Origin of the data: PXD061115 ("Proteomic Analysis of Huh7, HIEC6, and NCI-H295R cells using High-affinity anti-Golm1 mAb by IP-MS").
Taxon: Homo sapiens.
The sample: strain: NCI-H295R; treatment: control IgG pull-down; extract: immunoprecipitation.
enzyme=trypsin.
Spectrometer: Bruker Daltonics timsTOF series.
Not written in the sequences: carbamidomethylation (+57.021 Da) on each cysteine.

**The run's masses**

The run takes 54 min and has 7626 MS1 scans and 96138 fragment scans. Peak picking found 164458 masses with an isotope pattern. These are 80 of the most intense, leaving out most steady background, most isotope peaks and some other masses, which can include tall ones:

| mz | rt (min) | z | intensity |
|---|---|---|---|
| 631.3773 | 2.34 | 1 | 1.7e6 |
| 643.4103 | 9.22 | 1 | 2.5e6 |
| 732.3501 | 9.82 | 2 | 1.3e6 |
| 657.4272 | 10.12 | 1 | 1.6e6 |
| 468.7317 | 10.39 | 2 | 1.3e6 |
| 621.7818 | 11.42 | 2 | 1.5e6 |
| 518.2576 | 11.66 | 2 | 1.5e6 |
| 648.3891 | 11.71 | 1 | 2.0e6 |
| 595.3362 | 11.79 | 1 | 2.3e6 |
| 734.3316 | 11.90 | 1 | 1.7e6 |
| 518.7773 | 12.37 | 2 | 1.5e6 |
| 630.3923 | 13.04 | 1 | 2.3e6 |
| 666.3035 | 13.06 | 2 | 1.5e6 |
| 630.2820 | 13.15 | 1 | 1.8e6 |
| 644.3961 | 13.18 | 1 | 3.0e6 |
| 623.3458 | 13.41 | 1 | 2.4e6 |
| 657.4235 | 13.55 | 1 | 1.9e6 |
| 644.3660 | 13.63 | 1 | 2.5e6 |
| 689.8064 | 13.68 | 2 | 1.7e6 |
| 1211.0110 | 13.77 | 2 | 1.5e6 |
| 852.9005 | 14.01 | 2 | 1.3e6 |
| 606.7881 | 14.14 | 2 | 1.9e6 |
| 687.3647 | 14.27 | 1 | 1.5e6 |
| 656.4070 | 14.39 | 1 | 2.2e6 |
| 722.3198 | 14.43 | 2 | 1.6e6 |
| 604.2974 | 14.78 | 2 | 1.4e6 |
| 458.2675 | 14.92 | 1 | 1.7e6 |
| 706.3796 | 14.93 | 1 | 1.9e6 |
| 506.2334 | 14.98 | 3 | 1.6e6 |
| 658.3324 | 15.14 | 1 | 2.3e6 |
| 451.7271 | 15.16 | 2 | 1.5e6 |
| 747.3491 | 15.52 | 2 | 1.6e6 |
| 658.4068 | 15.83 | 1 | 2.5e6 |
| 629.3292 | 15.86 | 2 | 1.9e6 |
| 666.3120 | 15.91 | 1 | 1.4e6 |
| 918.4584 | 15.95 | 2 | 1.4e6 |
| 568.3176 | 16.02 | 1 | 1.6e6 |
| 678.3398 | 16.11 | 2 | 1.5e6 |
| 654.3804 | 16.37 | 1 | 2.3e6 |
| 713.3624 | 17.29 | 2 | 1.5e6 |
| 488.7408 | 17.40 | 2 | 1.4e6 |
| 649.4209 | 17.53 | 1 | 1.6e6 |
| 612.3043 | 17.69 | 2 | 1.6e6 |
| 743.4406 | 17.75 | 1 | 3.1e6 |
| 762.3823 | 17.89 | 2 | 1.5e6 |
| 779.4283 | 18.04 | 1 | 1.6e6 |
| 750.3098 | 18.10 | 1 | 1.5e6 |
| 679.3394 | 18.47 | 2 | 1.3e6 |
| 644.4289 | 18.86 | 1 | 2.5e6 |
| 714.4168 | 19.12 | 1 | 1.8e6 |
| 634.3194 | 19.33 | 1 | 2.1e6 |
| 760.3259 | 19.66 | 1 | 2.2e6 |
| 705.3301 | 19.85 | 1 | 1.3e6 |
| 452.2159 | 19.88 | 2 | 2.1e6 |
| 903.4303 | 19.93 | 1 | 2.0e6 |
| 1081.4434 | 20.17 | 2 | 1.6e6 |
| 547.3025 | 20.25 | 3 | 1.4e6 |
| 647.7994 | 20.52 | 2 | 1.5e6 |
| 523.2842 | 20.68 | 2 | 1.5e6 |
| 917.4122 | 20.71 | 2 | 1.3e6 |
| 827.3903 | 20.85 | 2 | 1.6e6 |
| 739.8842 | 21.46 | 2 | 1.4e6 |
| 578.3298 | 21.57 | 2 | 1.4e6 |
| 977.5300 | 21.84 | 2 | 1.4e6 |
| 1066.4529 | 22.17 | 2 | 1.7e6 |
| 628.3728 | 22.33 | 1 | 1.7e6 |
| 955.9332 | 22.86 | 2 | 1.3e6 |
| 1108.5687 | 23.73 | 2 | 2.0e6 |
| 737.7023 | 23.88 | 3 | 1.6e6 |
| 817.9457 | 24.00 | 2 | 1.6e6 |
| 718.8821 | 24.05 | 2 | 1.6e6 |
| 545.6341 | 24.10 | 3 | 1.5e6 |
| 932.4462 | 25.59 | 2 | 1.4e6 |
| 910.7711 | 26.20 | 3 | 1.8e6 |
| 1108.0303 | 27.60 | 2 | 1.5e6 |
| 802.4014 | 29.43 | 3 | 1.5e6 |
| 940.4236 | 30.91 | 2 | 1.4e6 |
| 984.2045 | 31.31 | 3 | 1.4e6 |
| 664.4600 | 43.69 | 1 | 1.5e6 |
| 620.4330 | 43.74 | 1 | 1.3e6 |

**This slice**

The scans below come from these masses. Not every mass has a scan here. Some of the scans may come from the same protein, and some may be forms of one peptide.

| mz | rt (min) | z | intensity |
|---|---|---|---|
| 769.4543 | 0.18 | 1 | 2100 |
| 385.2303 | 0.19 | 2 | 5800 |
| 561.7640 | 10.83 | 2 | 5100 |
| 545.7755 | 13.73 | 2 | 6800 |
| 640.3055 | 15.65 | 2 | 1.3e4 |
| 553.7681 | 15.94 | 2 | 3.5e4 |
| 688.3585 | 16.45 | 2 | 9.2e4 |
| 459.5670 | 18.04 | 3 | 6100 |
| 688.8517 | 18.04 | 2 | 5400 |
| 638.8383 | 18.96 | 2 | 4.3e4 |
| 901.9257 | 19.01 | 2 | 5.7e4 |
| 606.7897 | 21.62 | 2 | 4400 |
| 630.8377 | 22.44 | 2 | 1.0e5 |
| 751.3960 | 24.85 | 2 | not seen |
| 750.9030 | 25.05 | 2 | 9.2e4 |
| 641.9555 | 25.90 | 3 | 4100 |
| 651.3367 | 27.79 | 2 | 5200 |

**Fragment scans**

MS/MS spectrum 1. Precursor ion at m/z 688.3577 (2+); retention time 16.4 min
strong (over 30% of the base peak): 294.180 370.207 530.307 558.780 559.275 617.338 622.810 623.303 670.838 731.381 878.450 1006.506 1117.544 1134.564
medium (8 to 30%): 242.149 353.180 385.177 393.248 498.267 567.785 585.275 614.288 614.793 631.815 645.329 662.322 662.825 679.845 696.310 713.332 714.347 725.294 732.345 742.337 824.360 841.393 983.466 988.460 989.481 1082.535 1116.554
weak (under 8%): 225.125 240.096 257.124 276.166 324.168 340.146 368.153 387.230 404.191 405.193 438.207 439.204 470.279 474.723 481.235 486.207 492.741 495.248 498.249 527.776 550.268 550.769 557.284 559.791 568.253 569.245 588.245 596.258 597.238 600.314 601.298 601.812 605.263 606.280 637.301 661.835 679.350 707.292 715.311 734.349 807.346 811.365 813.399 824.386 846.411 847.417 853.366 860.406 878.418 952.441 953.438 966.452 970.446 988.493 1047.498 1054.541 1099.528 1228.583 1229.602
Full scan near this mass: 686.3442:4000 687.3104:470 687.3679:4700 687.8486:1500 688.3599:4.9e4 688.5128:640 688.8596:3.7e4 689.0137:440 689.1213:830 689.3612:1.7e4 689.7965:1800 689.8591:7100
What it could be: {"LQQQFNSHVFK": 0.99}
Source protein: Unconventional myosin-Vb (MYO5B, Q9ULV0)
Peak identities:
- 294.180: y2
- 393.248: y3
- 530.307: y4
- 617.338: y5
- 731.381: y6
- 878.450: y7
- 1006.506: y8
- 1134.564: y9
- 567.785: y9++
- 631.815: y10++
- 242.149: b2
- 370.207: b3
- 498.267: b4
- 645.329: b5
- 846.411: b7
- 983.466: b8
- 1082.535: b9
- 1229.602: b10
- 600.314: y5-NH3
- 714.347: y6-NH3
- 988.493: y8-H2O
- 989.481: y8-NH3
- 495.248: y8-NH3++
- 1116.554: y9-H2O
- 1117.544: y9-NH3
- 558.780: y9-H2O++
- 559.275: y9-NH3++
- 622.810: y10-H2O++
- 623.303: y10-NH3++
- 225.125: b2-NH3
- 353.180: b3-NH3
- 481.235: b4-NH3
- 1054.541: a9
- 679.350: prec-H2O++
- 679.845: prec-NH3++
- 257.124: int QQ
- 324.168: int SHV
- 404.191: int QQF
- 438.207: int NSHV
- 486.207: int FNSH
- 847.417: b7 13C

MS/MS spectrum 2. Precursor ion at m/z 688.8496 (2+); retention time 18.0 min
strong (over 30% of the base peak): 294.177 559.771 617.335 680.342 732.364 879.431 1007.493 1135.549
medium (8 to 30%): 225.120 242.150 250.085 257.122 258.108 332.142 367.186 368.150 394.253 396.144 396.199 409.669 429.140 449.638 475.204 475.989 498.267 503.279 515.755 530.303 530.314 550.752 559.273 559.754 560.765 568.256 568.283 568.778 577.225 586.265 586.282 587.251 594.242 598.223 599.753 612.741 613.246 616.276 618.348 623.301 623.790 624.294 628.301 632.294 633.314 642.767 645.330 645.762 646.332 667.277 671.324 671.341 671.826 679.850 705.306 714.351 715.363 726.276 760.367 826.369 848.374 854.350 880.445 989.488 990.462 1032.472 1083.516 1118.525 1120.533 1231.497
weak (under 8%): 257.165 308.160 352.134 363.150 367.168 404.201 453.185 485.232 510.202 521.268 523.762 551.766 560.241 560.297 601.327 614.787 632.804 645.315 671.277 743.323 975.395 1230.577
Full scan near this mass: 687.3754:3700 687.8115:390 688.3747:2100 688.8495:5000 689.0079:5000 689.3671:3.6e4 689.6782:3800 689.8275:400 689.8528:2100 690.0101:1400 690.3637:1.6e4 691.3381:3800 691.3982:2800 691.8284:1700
Relative to scan 1, the neutral mass is about 0.98 Da heavier. Shared peaks include scan 1's b2, b4, b5, y2, y4 and y5. Shifted by that mass: scan 1's b9 to 1083.516, b10 to 1230.577, y6 to 732.364, y7 to 879.431, y8 to 1007.493.
What it could be: {"LQQQFN[Deamidated]SHVFK": 0.99}
Source protein: Unconventional myosin-Vb (MYO5B, Q9ULV0)
Peak identities:
- 294.177: y2
- 530.314: y4
- 617.335: y5
- 732.364: y6
- 879.431: y7
- 1007.493: y8
- 1135.549: y9
- 568.283: y9++
- 242.150: b2
- 498.267: b4
- 645.330: b5
- 760.367: b6
- 1083.516: b9
- 1230.577: b10
- 714.351: y6-H2O
- 989.488: y8-H2O
- 990.462: y8-NH3
- 1118.525: y9-NH3
- 559.273: y9-H2O++
- 559.771: y9-NH3++
- 623.301: y10-H2O++
- 623.790: y10-NH3++
- 225.120: b2-NH3
- 628.301: b5-NH3
- 743.323: b6-NH3
- 679.850: prec-H2O++
- 680.342: prec-NH3++
- 257.122: int QQ
- 624.294: y10-NH3++ 13C

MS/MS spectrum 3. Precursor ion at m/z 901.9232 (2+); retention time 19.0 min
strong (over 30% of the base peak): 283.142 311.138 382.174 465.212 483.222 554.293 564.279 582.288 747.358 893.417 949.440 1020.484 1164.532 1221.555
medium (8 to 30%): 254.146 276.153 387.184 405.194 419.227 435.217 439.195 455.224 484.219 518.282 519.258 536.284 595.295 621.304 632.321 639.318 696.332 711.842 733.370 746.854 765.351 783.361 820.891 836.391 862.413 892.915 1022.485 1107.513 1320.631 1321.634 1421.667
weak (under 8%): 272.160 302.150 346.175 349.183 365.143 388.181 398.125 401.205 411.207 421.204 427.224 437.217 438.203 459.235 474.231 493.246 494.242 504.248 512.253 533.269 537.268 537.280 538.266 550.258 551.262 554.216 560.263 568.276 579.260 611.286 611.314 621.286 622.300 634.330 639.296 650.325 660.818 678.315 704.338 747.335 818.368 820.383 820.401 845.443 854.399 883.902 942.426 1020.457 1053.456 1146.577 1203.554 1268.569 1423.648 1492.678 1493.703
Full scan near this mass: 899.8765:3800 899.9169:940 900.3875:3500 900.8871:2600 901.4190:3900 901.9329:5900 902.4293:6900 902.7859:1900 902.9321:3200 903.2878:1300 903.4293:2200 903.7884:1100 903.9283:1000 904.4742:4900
What it could be: {"YFATVGGSASETNIEEK": 0.99}
Source protein: Unconventional myosin-Vb (MYO5B, Q9ULV0)
Peak identities:
- 276.153: y2
- 405.194: y3
- 518.282: y4
- 632.321: y5
- 733.370: y6
- 862.413: y7
- 949.440: y8
- 1020.484: y9
- 1107.513: y10
- 1164.532: y11
- 1221.555: y12
- 611.286: y12++
- 1320.631: y13
- 660.818: y13++
- 1421.667: y14
- 746.854: y15++
- 820.401: y16++
- 311.138: b2
- 382.174: b3
- 483.222: b4
- 582.288: b5
- 639.318: b6
- 696.332: b7
- 783.361: b8
- 854.399: b9
- 387.184: y3-H2O
- 1203.554: y12-H2O
- 465.212: b4-H2O
- 564.279: b5-H2O
- 621.304: b6-H2O
- 678.315: b7-H2O
- 765.351: b8-H2O
- 836.391: b9-H2O
- 283.142: a2
- 455.224: a4
- 554.293: a5
- 611.314: a6
- 892.915: prec-H2O++
- 893.417: prec-NH3++
- 272.160: int ATV
- 419.227: int FATV
- 1321.634: y13 13C

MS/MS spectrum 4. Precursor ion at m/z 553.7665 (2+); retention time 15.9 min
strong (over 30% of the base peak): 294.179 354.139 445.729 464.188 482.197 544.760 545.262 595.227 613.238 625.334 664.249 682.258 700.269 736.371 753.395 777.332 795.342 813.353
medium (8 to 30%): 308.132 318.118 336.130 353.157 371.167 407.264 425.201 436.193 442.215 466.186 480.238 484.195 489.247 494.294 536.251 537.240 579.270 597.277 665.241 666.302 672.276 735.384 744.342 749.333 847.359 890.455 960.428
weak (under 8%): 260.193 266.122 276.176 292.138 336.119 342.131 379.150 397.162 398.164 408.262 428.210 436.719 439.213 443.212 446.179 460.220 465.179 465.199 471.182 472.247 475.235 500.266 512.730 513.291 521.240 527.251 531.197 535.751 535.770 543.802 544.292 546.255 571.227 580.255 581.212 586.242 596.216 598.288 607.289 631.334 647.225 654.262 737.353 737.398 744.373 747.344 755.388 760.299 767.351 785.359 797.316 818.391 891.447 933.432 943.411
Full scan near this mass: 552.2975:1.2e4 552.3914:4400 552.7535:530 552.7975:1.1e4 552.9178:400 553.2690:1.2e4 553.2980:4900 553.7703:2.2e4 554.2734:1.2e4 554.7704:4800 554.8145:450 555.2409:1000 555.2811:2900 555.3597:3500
What it could be: {"ESHQMSIFK": 0.99}
Source protein: Unconventional myosin-Vb (MYO5B, Q9ULV0)
Peak identities:
- 294.179: y2
- 407.264: y3
- 494.294: y4
- 625.334: y5
- 753.395: y6
- 890.455: y7
- 445.729: y7++
- 489.247: y8++
- 354.139: b3
- 482.197: b4
- 613.238: b5
- 700.269: b6
- 813.353: b7
- 960.428: b8
- 735.384: y6-H2O
- 736.371: y6-NH3
- 436.719: y7-H2O++
- 480.238: y8-H2O++
- 336.130: b3-H2O
- 464.188: b4-H2O
- 595.227: b5-H2O
- 596.216: b5-NH3
- 682.258: b6-H2O
- 795.342: b7-H2O
- 672.276: a6
- 785.359: a7
- 544.760: prec-H2O++
- 266.122: int HQ
- 353.157: int SHQ
- 397.162: int HQM
- 460.220: int QMSI
- 484.195: int SHQM
- 545.262: prec-H2O++ 13C

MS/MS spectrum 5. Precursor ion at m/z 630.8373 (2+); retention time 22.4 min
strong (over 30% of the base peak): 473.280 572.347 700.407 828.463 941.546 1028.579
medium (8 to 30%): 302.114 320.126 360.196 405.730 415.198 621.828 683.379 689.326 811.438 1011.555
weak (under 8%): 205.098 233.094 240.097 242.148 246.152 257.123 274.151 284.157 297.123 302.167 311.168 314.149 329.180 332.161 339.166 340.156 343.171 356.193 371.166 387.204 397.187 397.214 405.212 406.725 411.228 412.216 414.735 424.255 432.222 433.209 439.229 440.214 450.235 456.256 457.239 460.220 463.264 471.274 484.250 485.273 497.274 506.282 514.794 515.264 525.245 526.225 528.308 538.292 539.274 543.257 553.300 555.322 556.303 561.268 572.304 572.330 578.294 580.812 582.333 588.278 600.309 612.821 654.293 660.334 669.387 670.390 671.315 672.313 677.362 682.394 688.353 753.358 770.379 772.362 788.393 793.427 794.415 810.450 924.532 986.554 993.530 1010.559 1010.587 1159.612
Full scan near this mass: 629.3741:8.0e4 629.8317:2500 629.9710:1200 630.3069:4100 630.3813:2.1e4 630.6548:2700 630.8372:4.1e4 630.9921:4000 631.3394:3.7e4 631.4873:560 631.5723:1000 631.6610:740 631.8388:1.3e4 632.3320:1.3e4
What it could be: {"TMSLQQVINAR": 0.99}
Source protein: Unconventional myosin-Vb (MYO5B, Q9ULV0)
Peak identities:
- 246.152: y2
- 360.196: y3
- 473.280: y4
- 572.347: y5
- 700.407: y6
- 828.463: y7
- 414.735: y7++
- 941.546: y8
- 471.274: y8++
- 1028.579: y9
- 514.794: y9++
- 1159.612: y10
- 233.094: b2
- 320.126: b3
- 433.209: b4
- 561.268: b5
- 689.326: b6
- 788.393: b7
- 343.171: y3-NH3
- 456.256: y4-NH3
- 555.322: y5-NH3
- 683.379: y6-NH3
- 811.438: y7-NH3
- 1010.559: y9-H2O
- 1011.555: y9-NH3
- 506.282: y9-NH3++
- 302.114: b3-H2O
- 415.198: b4-H2O
- 543.257: b5-H2O
- 671.315: b6-H2O
- 770.379: b7-H2O
- 205.098: a2
- 405.212: a4
- 621.828: prec-H2O++
- 242.148: int LQ
- 257.123: int QQ
- 311.168: int SLQ-H2O
- 314.149: int MSL-H2O
- 329.180: int SLQ
- 332.161: int MSL
- 356.193: int QQV
- 457.239: int SLQQ
- 460.220: int MSLQ

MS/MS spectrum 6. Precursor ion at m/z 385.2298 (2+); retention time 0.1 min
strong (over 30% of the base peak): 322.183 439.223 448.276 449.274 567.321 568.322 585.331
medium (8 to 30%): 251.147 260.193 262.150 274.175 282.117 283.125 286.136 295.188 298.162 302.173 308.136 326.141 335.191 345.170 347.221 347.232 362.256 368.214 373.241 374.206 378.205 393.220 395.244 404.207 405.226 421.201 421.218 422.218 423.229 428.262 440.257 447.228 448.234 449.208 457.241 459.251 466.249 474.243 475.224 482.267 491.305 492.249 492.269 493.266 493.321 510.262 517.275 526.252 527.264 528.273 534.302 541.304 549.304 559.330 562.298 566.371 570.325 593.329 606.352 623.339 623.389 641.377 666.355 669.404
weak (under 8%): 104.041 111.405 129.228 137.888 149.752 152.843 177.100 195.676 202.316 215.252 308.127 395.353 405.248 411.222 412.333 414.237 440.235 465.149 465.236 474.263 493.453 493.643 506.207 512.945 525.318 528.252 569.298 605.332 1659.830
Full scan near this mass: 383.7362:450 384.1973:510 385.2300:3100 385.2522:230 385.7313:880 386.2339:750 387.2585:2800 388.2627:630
What it could be: {"ALHTSLK": 0.95}
Source protein: Unconventional myosin-Vb (MYO5B, Q9ULV0)
Peak identities:
- 260.193: y2
- 347.232: y3
- 448.276: y4
- 585.331: y5
- 322.183: b3
- 423.229: b4
- 510.262: b5
- 623.339: b6
- 567.321: y5-H2O
- 405.226: b4-H2O
- 492.249: b5-H2O
- 605.332: b6-H2O
- 482.267: a5
- 326.141: int HTS
- 439.223: int LHTS

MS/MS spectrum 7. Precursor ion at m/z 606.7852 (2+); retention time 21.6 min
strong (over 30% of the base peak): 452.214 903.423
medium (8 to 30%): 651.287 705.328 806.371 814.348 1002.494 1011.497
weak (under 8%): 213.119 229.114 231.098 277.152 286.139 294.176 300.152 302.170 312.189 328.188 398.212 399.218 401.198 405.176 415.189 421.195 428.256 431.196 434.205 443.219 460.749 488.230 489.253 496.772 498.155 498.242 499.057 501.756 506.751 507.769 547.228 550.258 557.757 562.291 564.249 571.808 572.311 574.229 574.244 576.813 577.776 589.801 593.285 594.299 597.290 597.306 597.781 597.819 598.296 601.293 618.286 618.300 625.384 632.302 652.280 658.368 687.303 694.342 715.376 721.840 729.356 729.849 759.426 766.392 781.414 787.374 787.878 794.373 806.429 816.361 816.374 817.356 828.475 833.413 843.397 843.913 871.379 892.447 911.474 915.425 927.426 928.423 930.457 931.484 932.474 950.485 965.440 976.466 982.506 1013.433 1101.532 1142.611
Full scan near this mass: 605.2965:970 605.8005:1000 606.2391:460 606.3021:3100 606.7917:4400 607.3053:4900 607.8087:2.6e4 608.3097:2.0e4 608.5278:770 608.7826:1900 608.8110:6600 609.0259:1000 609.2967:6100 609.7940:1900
What it could be: {"VGELYSQCTR": 0.55, "something else": 0.45}
Source protein: Unconventional myosin-Vb (MYO5B, Q9ULV0), if the peptide is right
Peak identities:
- 564.249: y4
- 651.287: y5
- 814.348: y6
- 927.426: y7
- 286.139: b3
- 399.218: b4
- 562.291: b5
- 547.228: y4-NH3
- 597.781: prec-H2O++

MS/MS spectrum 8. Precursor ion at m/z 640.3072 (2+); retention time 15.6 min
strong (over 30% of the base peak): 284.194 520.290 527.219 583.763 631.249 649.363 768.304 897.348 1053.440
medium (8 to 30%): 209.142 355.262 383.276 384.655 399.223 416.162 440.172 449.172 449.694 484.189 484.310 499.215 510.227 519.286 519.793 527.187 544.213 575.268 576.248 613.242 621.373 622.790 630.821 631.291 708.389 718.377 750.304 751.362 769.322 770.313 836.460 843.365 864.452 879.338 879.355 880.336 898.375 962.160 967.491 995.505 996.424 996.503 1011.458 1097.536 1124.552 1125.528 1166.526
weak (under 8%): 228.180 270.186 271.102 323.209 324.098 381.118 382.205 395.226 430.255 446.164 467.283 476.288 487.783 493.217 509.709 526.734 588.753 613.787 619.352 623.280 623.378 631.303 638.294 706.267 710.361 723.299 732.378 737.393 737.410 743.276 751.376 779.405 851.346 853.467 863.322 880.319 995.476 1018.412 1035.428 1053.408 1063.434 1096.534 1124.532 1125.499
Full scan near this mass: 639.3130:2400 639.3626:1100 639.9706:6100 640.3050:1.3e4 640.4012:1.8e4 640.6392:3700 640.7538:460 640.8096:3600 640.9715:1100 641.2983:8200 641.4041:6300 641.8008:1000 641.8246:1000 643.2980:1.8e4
What it could be: {"LLGVEHSQMEH": 0.99}
Source protein: Unconventional myosin-Vb (MYO5B, Q9ULV0)
Peak identities:
- 416.162: y3
- 544.213: y4
- 631.249: y5
- 768.304: y6
- 384.655: y6++
- 897.348: y7
- 449.172: y7++
- 996.424: y8
- 1053.440: y9
- 527.219: y9++
- 1166.526: y10
- 583.763: y10++
- 284.194: b3
- 649.363: b6
- 864.452: b8
- 995.505: b9
- 1124.532: b10
- 527.187: y4-NH3
- 613.242: y5-H2O
- 750.304: y6-H2O
- 879.338: y7-H2O
- 880.319: y7-NH3
- 440.172: y7-H2O++
- 1035.428: y9-H2O
- 718.377: b7-H2O
- 621.373: a6
- 836.460: a8
- 967.491: a9
- 1096.534: a10
- 631.303: prec-H2O++
- 399.223: int LGVE
- 996.503: b9 13C

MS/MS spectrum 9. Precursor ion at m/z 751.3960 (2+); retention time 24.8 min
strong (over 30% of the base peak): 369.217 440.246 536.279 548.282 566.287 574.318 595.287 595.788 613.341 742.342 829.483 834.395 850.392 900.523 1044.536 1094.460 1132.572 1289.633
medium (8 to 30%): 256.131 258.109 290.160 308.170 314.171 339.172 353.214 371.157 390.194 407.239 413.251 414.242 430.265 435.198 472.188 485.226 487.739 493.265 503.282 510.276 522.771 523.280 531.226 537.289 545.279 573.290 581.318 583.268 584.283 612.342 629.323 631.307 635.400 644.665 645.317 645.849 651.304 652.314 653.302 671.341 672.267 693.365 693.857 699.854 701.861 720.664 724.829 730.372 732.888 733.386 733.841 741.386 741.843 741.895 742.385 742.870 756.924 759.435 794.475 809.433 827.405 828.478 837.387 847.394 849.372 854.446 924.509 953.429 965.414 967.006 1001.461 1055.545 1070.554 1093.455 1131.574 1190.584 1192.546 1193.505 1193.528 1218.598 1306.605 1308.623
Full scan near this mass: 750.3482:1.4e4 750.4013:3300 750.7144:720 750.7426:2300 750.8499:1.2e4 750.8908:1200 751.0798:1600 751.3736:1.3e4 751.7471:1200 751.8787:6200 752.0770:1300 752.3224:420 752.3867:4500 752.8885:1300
What it could be: {"VLASSPIMEAIGN[Deamidated]AK": 0.95}
Source protein: Unconventional myosin-Vb (MYO5B, Q9ULV0)
Peak identities:
- 390.194: y4
- 503.282: y5
- 574.318: y6
- 834.395: y8
- 1044.536: y10
- 522.771: y10++
- 1131.574: y11
- 566.287: y11++
- 1218.598: y12
- 1289.633: y13
- 645.317: y13++
- 701.861: y14++
- 353.214: b4-H2O
- 440.246: b5-H2O
- 742.385: prec-H2O++
- 742.870: prec-NH3++
- 314.171: int EAI

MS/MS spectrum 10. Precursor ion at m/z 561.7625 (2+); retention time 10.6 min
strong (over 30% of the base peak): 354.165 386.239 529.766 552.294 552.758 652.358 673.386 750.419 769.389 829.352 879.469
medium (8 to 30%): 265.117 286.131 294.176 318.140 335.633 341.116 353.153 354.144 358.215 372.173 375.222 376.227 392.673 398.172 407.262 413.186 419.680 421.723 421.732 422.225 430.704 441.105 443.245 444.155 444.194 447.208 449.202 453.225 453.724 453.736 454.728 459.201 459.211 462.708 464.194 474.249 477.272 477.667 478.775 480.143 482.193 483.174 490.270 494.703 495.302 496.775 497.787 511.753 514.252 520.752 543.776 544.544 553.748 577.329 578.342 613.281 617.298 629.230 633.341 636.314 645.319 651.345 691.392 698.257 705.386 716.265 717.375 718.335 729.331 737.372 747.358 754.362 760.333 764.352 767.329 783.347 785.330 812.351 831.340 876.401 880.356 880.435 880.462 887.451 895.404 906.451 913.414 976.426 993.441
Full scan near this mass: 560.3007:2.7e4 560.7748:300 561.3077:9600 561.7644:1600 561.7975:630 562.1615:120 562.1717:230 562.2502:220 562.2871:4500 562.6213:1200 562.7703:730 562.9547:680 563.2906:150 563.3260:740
Against scan 4, the neutral mass is about 15.99 Da heavier. Recurring here: scan 4's b3, b4, y2 and y3. Shifted by that mass: that scan's b5 to 629.230, b6 to 716.265, b7 to 829.352, b8 to 976.426, y6 to 769.389.
What it could be: {"ESHQM[Oxidation]SIFK": 0.99}
Source protein: Unconventional myosin-Vb (MYO5B, Q9ULV0)
Peak identities:
- 294.176: y2
- 407.262: y3
- 769.389: y6
- 906.451: y7
- 453.724: y7++
- 354.144: b3
- 482.193: b4
- 629.230: b5
- 716.265: b6
- 829.352: b7
- 976.426: b8
- 477.272: y4-NH3
- 577.329: y5-CH4SO
- 705.386: y6-CH4SO
- 464.194: b4-H2O
- 698.257: b6-H2O
- 529.766: prec-CH4SO++
- 552.758: prec-H2O++
- 353.153: int SHQ

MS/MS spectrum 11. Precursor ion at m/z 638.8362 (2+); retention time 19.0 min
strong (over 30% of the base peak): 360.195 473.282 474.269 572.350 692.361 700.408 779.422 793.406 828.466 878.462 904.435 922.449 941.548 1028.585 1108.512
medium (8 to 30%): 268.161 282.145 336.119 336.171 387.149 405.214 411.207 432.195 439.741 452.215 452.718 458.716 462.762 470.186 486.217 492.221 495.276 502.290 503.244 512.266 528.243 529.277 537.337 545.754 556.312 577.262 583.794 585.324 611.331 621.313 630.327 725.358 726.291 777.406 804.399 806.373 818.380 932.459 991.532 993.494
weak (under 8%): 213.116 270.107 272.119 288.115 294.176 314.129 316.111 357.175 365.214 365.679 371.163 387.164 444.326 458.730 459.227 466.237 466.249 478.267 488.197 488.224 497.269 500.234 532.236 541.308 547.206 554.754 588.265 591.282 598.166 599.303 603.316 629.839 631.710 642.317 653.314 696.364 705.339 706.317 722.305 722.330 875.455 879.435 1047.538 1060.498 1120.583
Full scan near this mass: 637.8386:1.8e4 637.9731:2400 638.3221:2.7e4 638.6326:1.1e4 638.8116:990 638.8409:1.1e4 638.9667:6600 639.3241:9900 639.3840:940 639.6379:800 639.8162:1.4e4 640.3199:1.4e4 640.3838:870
Compared with scan 5, the neutral mass is about 16.00 Da heavier. Shared peaks include that scan's y3, y4, y5, y6, y7, y8 and y9. Moved by the same mass: scan 5's b3 to 336.119, b5 to 577.262, b7 to 804.399.
What it could be: {"TM[Oxidation]SLQQVINAR": 0.99}
Source protein: Unconventional myosin-Vb (MYO5B, Q9ULV0)
Peak identities:
- 360.195: y3
- 473.282: y4
- 572.350: y5
- 700.408: y6
- 828.466: y7
- 941.548: y8
- 1028.585: y9
- 336.119: b3
- 577.262: b5
- 804.399: b7
- 462.762: y8-NH3++
- 629.839: prec-H2O++
- 630.327: prec-NH3++

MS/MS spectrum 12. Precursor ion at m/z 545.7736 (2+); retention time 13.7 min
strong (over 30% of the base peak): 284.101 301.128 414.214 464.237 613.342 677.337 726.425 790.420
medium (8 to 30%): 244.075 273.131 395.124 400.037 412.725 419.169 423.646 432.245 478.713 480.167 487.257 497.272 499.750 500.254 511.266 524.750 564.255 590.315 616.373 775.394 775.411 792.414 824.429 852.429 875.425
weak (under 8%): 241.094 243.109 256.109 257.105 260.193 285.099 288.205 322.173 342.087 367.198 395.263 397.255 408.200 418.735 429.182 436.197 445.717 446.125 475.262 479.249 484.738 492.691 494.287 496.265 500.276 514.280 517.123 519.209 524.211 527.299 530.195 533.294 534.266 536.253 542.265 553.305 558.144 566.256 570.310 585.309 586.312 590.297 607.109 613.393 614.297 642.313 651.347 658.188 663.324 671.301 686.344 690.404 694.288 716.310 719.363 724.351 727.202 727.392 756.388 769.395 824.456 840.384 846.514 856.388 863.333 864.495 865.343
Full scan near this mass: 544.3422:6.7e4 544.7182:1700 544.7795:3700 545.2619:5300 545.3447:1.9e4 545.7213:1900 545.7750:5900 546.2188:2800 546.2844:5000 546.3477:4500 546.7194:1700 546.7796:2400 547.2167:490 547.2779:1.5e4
What it could be: {"YHIIGANM[Oxidation]R": 0.99}
Source protein: Unconventional myosin-Vb (MYO5B, Q9ULV0)
Peak identities:
- 436.197: y3
- 564.255: y5
- 677.337: y6
- 790.420: y7
- 464.237: y8++
- 301.128: b2
- 414.214: b3
- 527.299: b4
- 769.395: b7
- 419.169: y3-NH3
- 500.254: y5-CH4SO
- 613.342: y6-CH4SO
- 726.425: y7-CH4SO
- 432.245: y8-CH4SO++
- 852.429: b8-CH4SO
- 273.131: a2
- 243.109: int GAN

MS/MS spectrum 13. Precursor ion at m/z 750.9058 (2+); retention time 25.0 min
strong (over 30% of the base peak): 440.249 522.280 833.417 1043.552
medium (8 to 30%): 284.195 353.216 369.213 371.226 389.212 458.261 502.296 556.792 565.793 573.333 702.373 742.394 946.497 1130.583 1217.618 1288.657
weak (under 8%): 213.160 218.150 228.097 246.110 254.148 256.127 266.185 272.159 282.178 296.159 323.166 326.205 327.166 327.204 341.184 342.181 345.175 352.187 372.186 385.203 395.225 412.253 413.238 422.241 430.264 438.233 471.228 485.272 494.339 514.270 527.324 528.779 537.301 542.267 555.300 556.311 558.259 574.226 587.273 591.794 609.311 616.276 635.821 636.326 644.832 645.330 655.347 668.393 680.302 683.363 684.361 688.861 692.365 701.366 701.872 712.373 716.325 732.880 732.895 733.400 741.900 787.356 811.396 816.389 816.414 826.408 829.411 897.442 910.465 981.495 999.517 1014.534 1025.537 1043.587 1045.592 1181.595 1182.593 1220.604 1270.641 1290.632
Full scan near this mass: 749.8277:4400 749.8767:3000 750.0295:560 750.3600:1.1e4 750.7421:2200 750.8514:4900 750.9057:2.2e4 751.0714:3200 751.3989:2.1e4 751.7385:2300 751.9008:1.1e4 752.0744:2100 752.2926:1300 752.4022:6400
Compared with scan 9, the neutral mass is about 0.98 Da lighter. Moved by the same mass: that scan's y4 to 389.212, y5 to 502.296, y6 to 573.333, y8 to 833.417, y10 to 1043.552.
What it could be: {"VLASSPIMEAIGNAK": 0.99}
Source protein: Unconventional myosin-Vb (MYO5B, Q9ULV0)
Peak identities:
- 218.150: y2
- 389.212: y4
- 502.296: y5
- 573.333: y6
- 702.373: y7
- 833.417: y8
- 946.497: y9
- 1043.552: y10
- 522.280: y10++
- 1130.583: y11
- 565.793: y11++
- 1217.618: y12
- 609.311: y12++
- 1288.657: y13
- 644.832: y13++
- 701.366: y14++
- 213.160: b2
- 284.195: b3
- 371.226: b4
- 458.261: b5
- 668.393: b7
- 999.517: b10
- 372.186: y4-NH3
- 485.272: y5-NH3
- 556.311: y6-NH3
- 684.361: y7-H2O
- 816.389: y8-NH3
- 1025.537: y10-H2O
- 556.792: y11-H2O++
- 1270.641: y13-H2O
- 635.821: y13-H2O++
- 636.326: y13-NH3++
- 692.365: y14-H2O++
- 266.185: b3-H2O
- 353.216: b4-H2O
- 440.249: b5-H2O
- 537.301: b6-H2O
- 910.465: b9-H2O
- 981.495: b10-H2O
- 430.264: a5
- 741.900: prec-H2O++
- 742.394: prec-NH3++
- 254.148: int LAS-H2O
- 272.159: int LAS
- 342.181: int PIM
- 471.228: int PIME
- 655.347: int PIMEAI

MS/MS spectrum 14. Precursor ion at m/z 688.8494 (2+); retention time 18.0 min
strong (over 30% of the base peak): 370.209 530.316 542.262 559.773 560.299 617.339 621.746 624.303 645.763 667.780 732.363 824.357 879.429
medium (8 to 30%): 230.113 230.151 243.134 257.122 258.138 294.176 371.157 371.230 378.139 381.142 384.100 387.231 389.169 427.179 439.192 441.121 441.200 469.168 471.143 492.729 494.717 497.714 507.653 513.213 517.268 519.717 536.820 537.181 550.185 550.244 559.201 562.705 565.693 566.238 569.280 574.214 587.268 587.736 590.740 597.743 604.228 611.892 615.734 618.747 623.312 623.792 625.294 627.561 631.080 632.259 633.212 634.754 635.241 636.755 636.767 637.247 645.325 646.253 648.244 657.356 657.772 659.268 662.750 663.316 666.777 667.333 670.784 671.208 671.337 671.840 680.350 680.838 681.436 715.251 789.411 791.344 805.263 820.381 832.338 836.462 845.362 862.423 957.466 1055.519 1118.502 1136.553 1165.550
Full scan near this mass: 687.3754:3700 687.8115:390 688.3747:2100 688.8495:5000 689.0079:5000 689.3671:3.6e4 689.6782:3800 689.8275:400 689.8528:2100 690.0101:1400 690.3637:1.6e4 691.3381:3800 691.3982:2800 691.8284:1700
Same precursor as scan 2 and at about the same time. Recurring here: that scan's b5, y2, y4, y5, y6 and y7.
What it could be: {"LQQQFN[Deamidated]SHVFK": 0.98}
Source protein: Unconventional myosin-Vb (MYO5B, Q9ULV0)
Peak identities:
- 294.176: y2
- 530.316: y4
- 617.339: y5
- 732.363: y6
- 879.429: y7
- 370.209: b3
- 645.325: b5
- 492.729: b8++
- 542.262: b9++
- 862.423: y7-NH3
- 559.773: y9-NH3++
- 623.312: y10-H2O++
- 623.792: y10-NH3++
- 680.350: prec-NH3++
- 439.192: int N[Deamidated]SHV

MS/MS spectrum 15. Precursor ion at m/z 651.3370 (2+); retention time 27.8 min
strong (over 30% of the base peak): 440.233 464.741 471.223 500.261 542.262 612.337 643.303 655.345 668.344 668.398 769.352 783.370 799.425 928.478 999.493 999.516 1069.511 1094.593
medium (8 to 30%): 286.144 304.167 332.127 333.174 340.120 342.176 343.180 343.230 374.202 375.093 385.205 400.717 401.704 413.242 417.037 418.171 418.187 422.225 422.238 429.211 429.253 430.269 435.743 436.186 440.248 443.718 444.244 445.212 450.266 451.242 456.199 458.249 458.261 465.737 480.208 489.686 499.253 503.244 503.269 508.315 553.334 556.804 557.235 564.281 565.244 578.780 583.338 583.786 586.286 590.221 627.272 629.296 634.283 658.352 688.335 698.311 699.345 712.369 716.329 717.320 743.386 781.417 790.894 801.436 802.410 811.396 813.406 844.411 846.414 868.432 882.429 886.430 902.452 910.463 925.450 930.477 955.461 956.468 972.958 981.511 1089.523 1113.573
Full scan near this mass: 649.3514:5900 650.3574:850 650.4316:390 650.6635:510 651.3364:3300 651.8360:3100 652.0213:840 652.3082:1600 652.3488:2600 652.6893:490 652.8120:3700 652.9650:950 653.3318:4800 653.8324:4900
Compared with scan 13, the neutral mass is about 199.14 Da lighter. The peaks in common include scan 13's b5, b7 and b10. Moved by the same mass: that scan's y6 to 374.202 (y4 here), y7 to 503.244 (y5 here), y8 to 634.283 (y6 here), y10 to 844.411 (y8 here), y13 to 1089.523 (y11 here).
What it could be: {"VLASSPIMEAIGN": 0.99}
Source protein: Unconventional myosin-Vb (MYO5B, Q9ULV0)
Peak identities:
- 374.202: y4
- 503.244: y5
- 634.283: y6
- 844.411: y8
- 1089.523: y11
- 458.261: b5
- 668.398: b7
- 799.425: b8
- 928.478: b9
- 999.516: b10
- 440.248: b5-H2O
- 781.417: b8-H2O
- 910.463: b9-H2O
- 981.511: b10-H2O
- 1094.593: b11-H2O
- 332.127: int MEA
- 385.205: int SSPI
- 445.212: int IMEA
- 471.223: int PIME
- 542.262: int PIMEA
- 655.345: int PIMEAI

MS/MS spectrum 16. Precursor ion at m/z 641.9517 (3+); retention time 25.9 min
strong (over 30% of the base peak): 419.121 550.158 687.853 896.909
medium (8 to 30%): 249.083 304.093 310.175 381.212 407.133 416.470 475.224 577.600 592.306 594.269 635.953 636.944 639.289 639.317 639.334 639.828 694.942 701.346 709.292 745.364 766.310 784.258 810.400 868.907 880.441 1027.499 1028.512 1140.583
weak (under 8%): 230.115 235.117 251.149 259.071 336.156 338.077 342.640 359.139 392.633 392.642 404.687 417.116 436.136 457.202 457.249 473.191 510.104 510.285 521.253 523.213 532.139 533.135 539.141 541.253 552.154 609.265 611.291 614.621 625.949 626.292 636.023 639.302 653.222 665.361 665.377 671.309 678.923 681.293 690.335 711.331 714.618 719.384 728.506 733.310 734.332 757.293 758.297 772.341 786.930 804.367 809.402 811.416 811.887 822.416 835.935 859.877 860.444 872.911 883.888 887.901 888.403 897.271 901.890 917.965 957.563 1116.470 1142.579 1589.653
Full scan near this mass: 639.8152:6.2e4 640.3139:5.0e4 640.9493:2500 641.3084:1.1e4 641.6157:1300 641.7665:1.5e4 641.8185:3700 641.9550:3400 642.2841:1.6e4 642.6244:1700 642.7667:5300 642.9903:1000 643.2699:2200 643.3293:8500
What it could be: {"MGDMDPHIFAVAEEAYK": 0.99}
Source protein: Unconventional myosin-Vb (MYO5B, Q9ULV0) (or a close relative)
Peak identities:
- 310.175: y2
- 381.212: y3
- 639.302: y5
- 809.402: y7
- 880.441: y8
- 1027.499: y9
- 1140.583: y10
- 639.334: y11++
- 687.853: y12++
- 745.364: y13++
- 896.909: y16++
- 304.093: b3
- 550.158: b5
- 392.642: b7++
- 772.341: b14++
- 859.877: y15-NH3++
- 887.901: y16-H2O++
- 888.403: y16-NH3++
- 635.953: prec-H2O+++
- 419.121: int GDMD
- 665.377: int PHIFAV
- 1028.512: y9 13C

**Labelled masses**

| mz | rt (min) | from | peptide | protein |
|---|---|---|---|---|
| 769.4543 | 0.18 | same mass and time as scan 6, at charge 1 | ALHTSLK | MYO5B |
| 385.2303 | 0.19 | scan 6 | ALHTSLK | MYO5B |
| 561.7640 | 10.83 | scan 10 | ESHQM[Oxidation]SIFK | MYO5B |
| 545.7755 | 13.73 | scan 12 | YHIIGANM[Oxidation]R | MYO5B |
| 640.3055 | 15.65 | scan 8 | LLGVEHSQMEH | MYO5B |
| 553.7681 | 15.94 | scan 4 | ESHQMSIFK | MYO5B |
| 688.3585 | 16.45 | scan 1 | LQQQFNSHVFK | MYO5B |
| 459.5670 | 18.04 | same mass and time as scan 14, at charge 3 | LQQQFN[Deamidated]SHVFK | MYO5B |
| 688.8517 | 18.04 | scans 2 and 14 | LQQQFN[Deamidated]SHVFK | MYO5B |
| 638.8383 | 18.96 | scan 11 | TM[Oxidation]SLQQVINAR | MYO5B |
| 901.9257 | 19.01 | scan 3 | YFATVGGSASETNIEEK | MYO5B |
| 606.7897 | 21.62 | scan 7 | VGELYSQCTR (uncertain) | MYO5B, if the peptide is right |
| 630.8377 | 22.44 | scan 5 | TMSLQQVINAR | MYO5B |
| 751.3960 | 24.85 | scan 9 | VLASSPIMEAIGN[Deamidated]AK | MYO5B |
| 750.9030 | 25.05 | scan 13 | VLASSPIMEAIGNAK | MYO5B |
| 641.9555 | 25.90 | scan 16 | MGDMDPHIFAVAEEAYK | MYO5B (or a close relative) |
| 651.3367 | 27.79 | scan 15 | VLASSPIMEAIGN | MYO5B |

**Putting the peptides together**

- Scans 1, 2, 3, 4, 5, 6, 8, 9, 10, 11, 12, 13, 14, 15 and 16: 10 peptides of Unconventional myosin-Vb (MYO5B, Q9ULV0). These scans cover residues 132-148, 179-210, 232-240, 319-327, 364-374, 391-401, 423-429 and 462-472 of its 1848 residues. 1 of the peptides could also come from a close relative. Scan 7 may belong here too.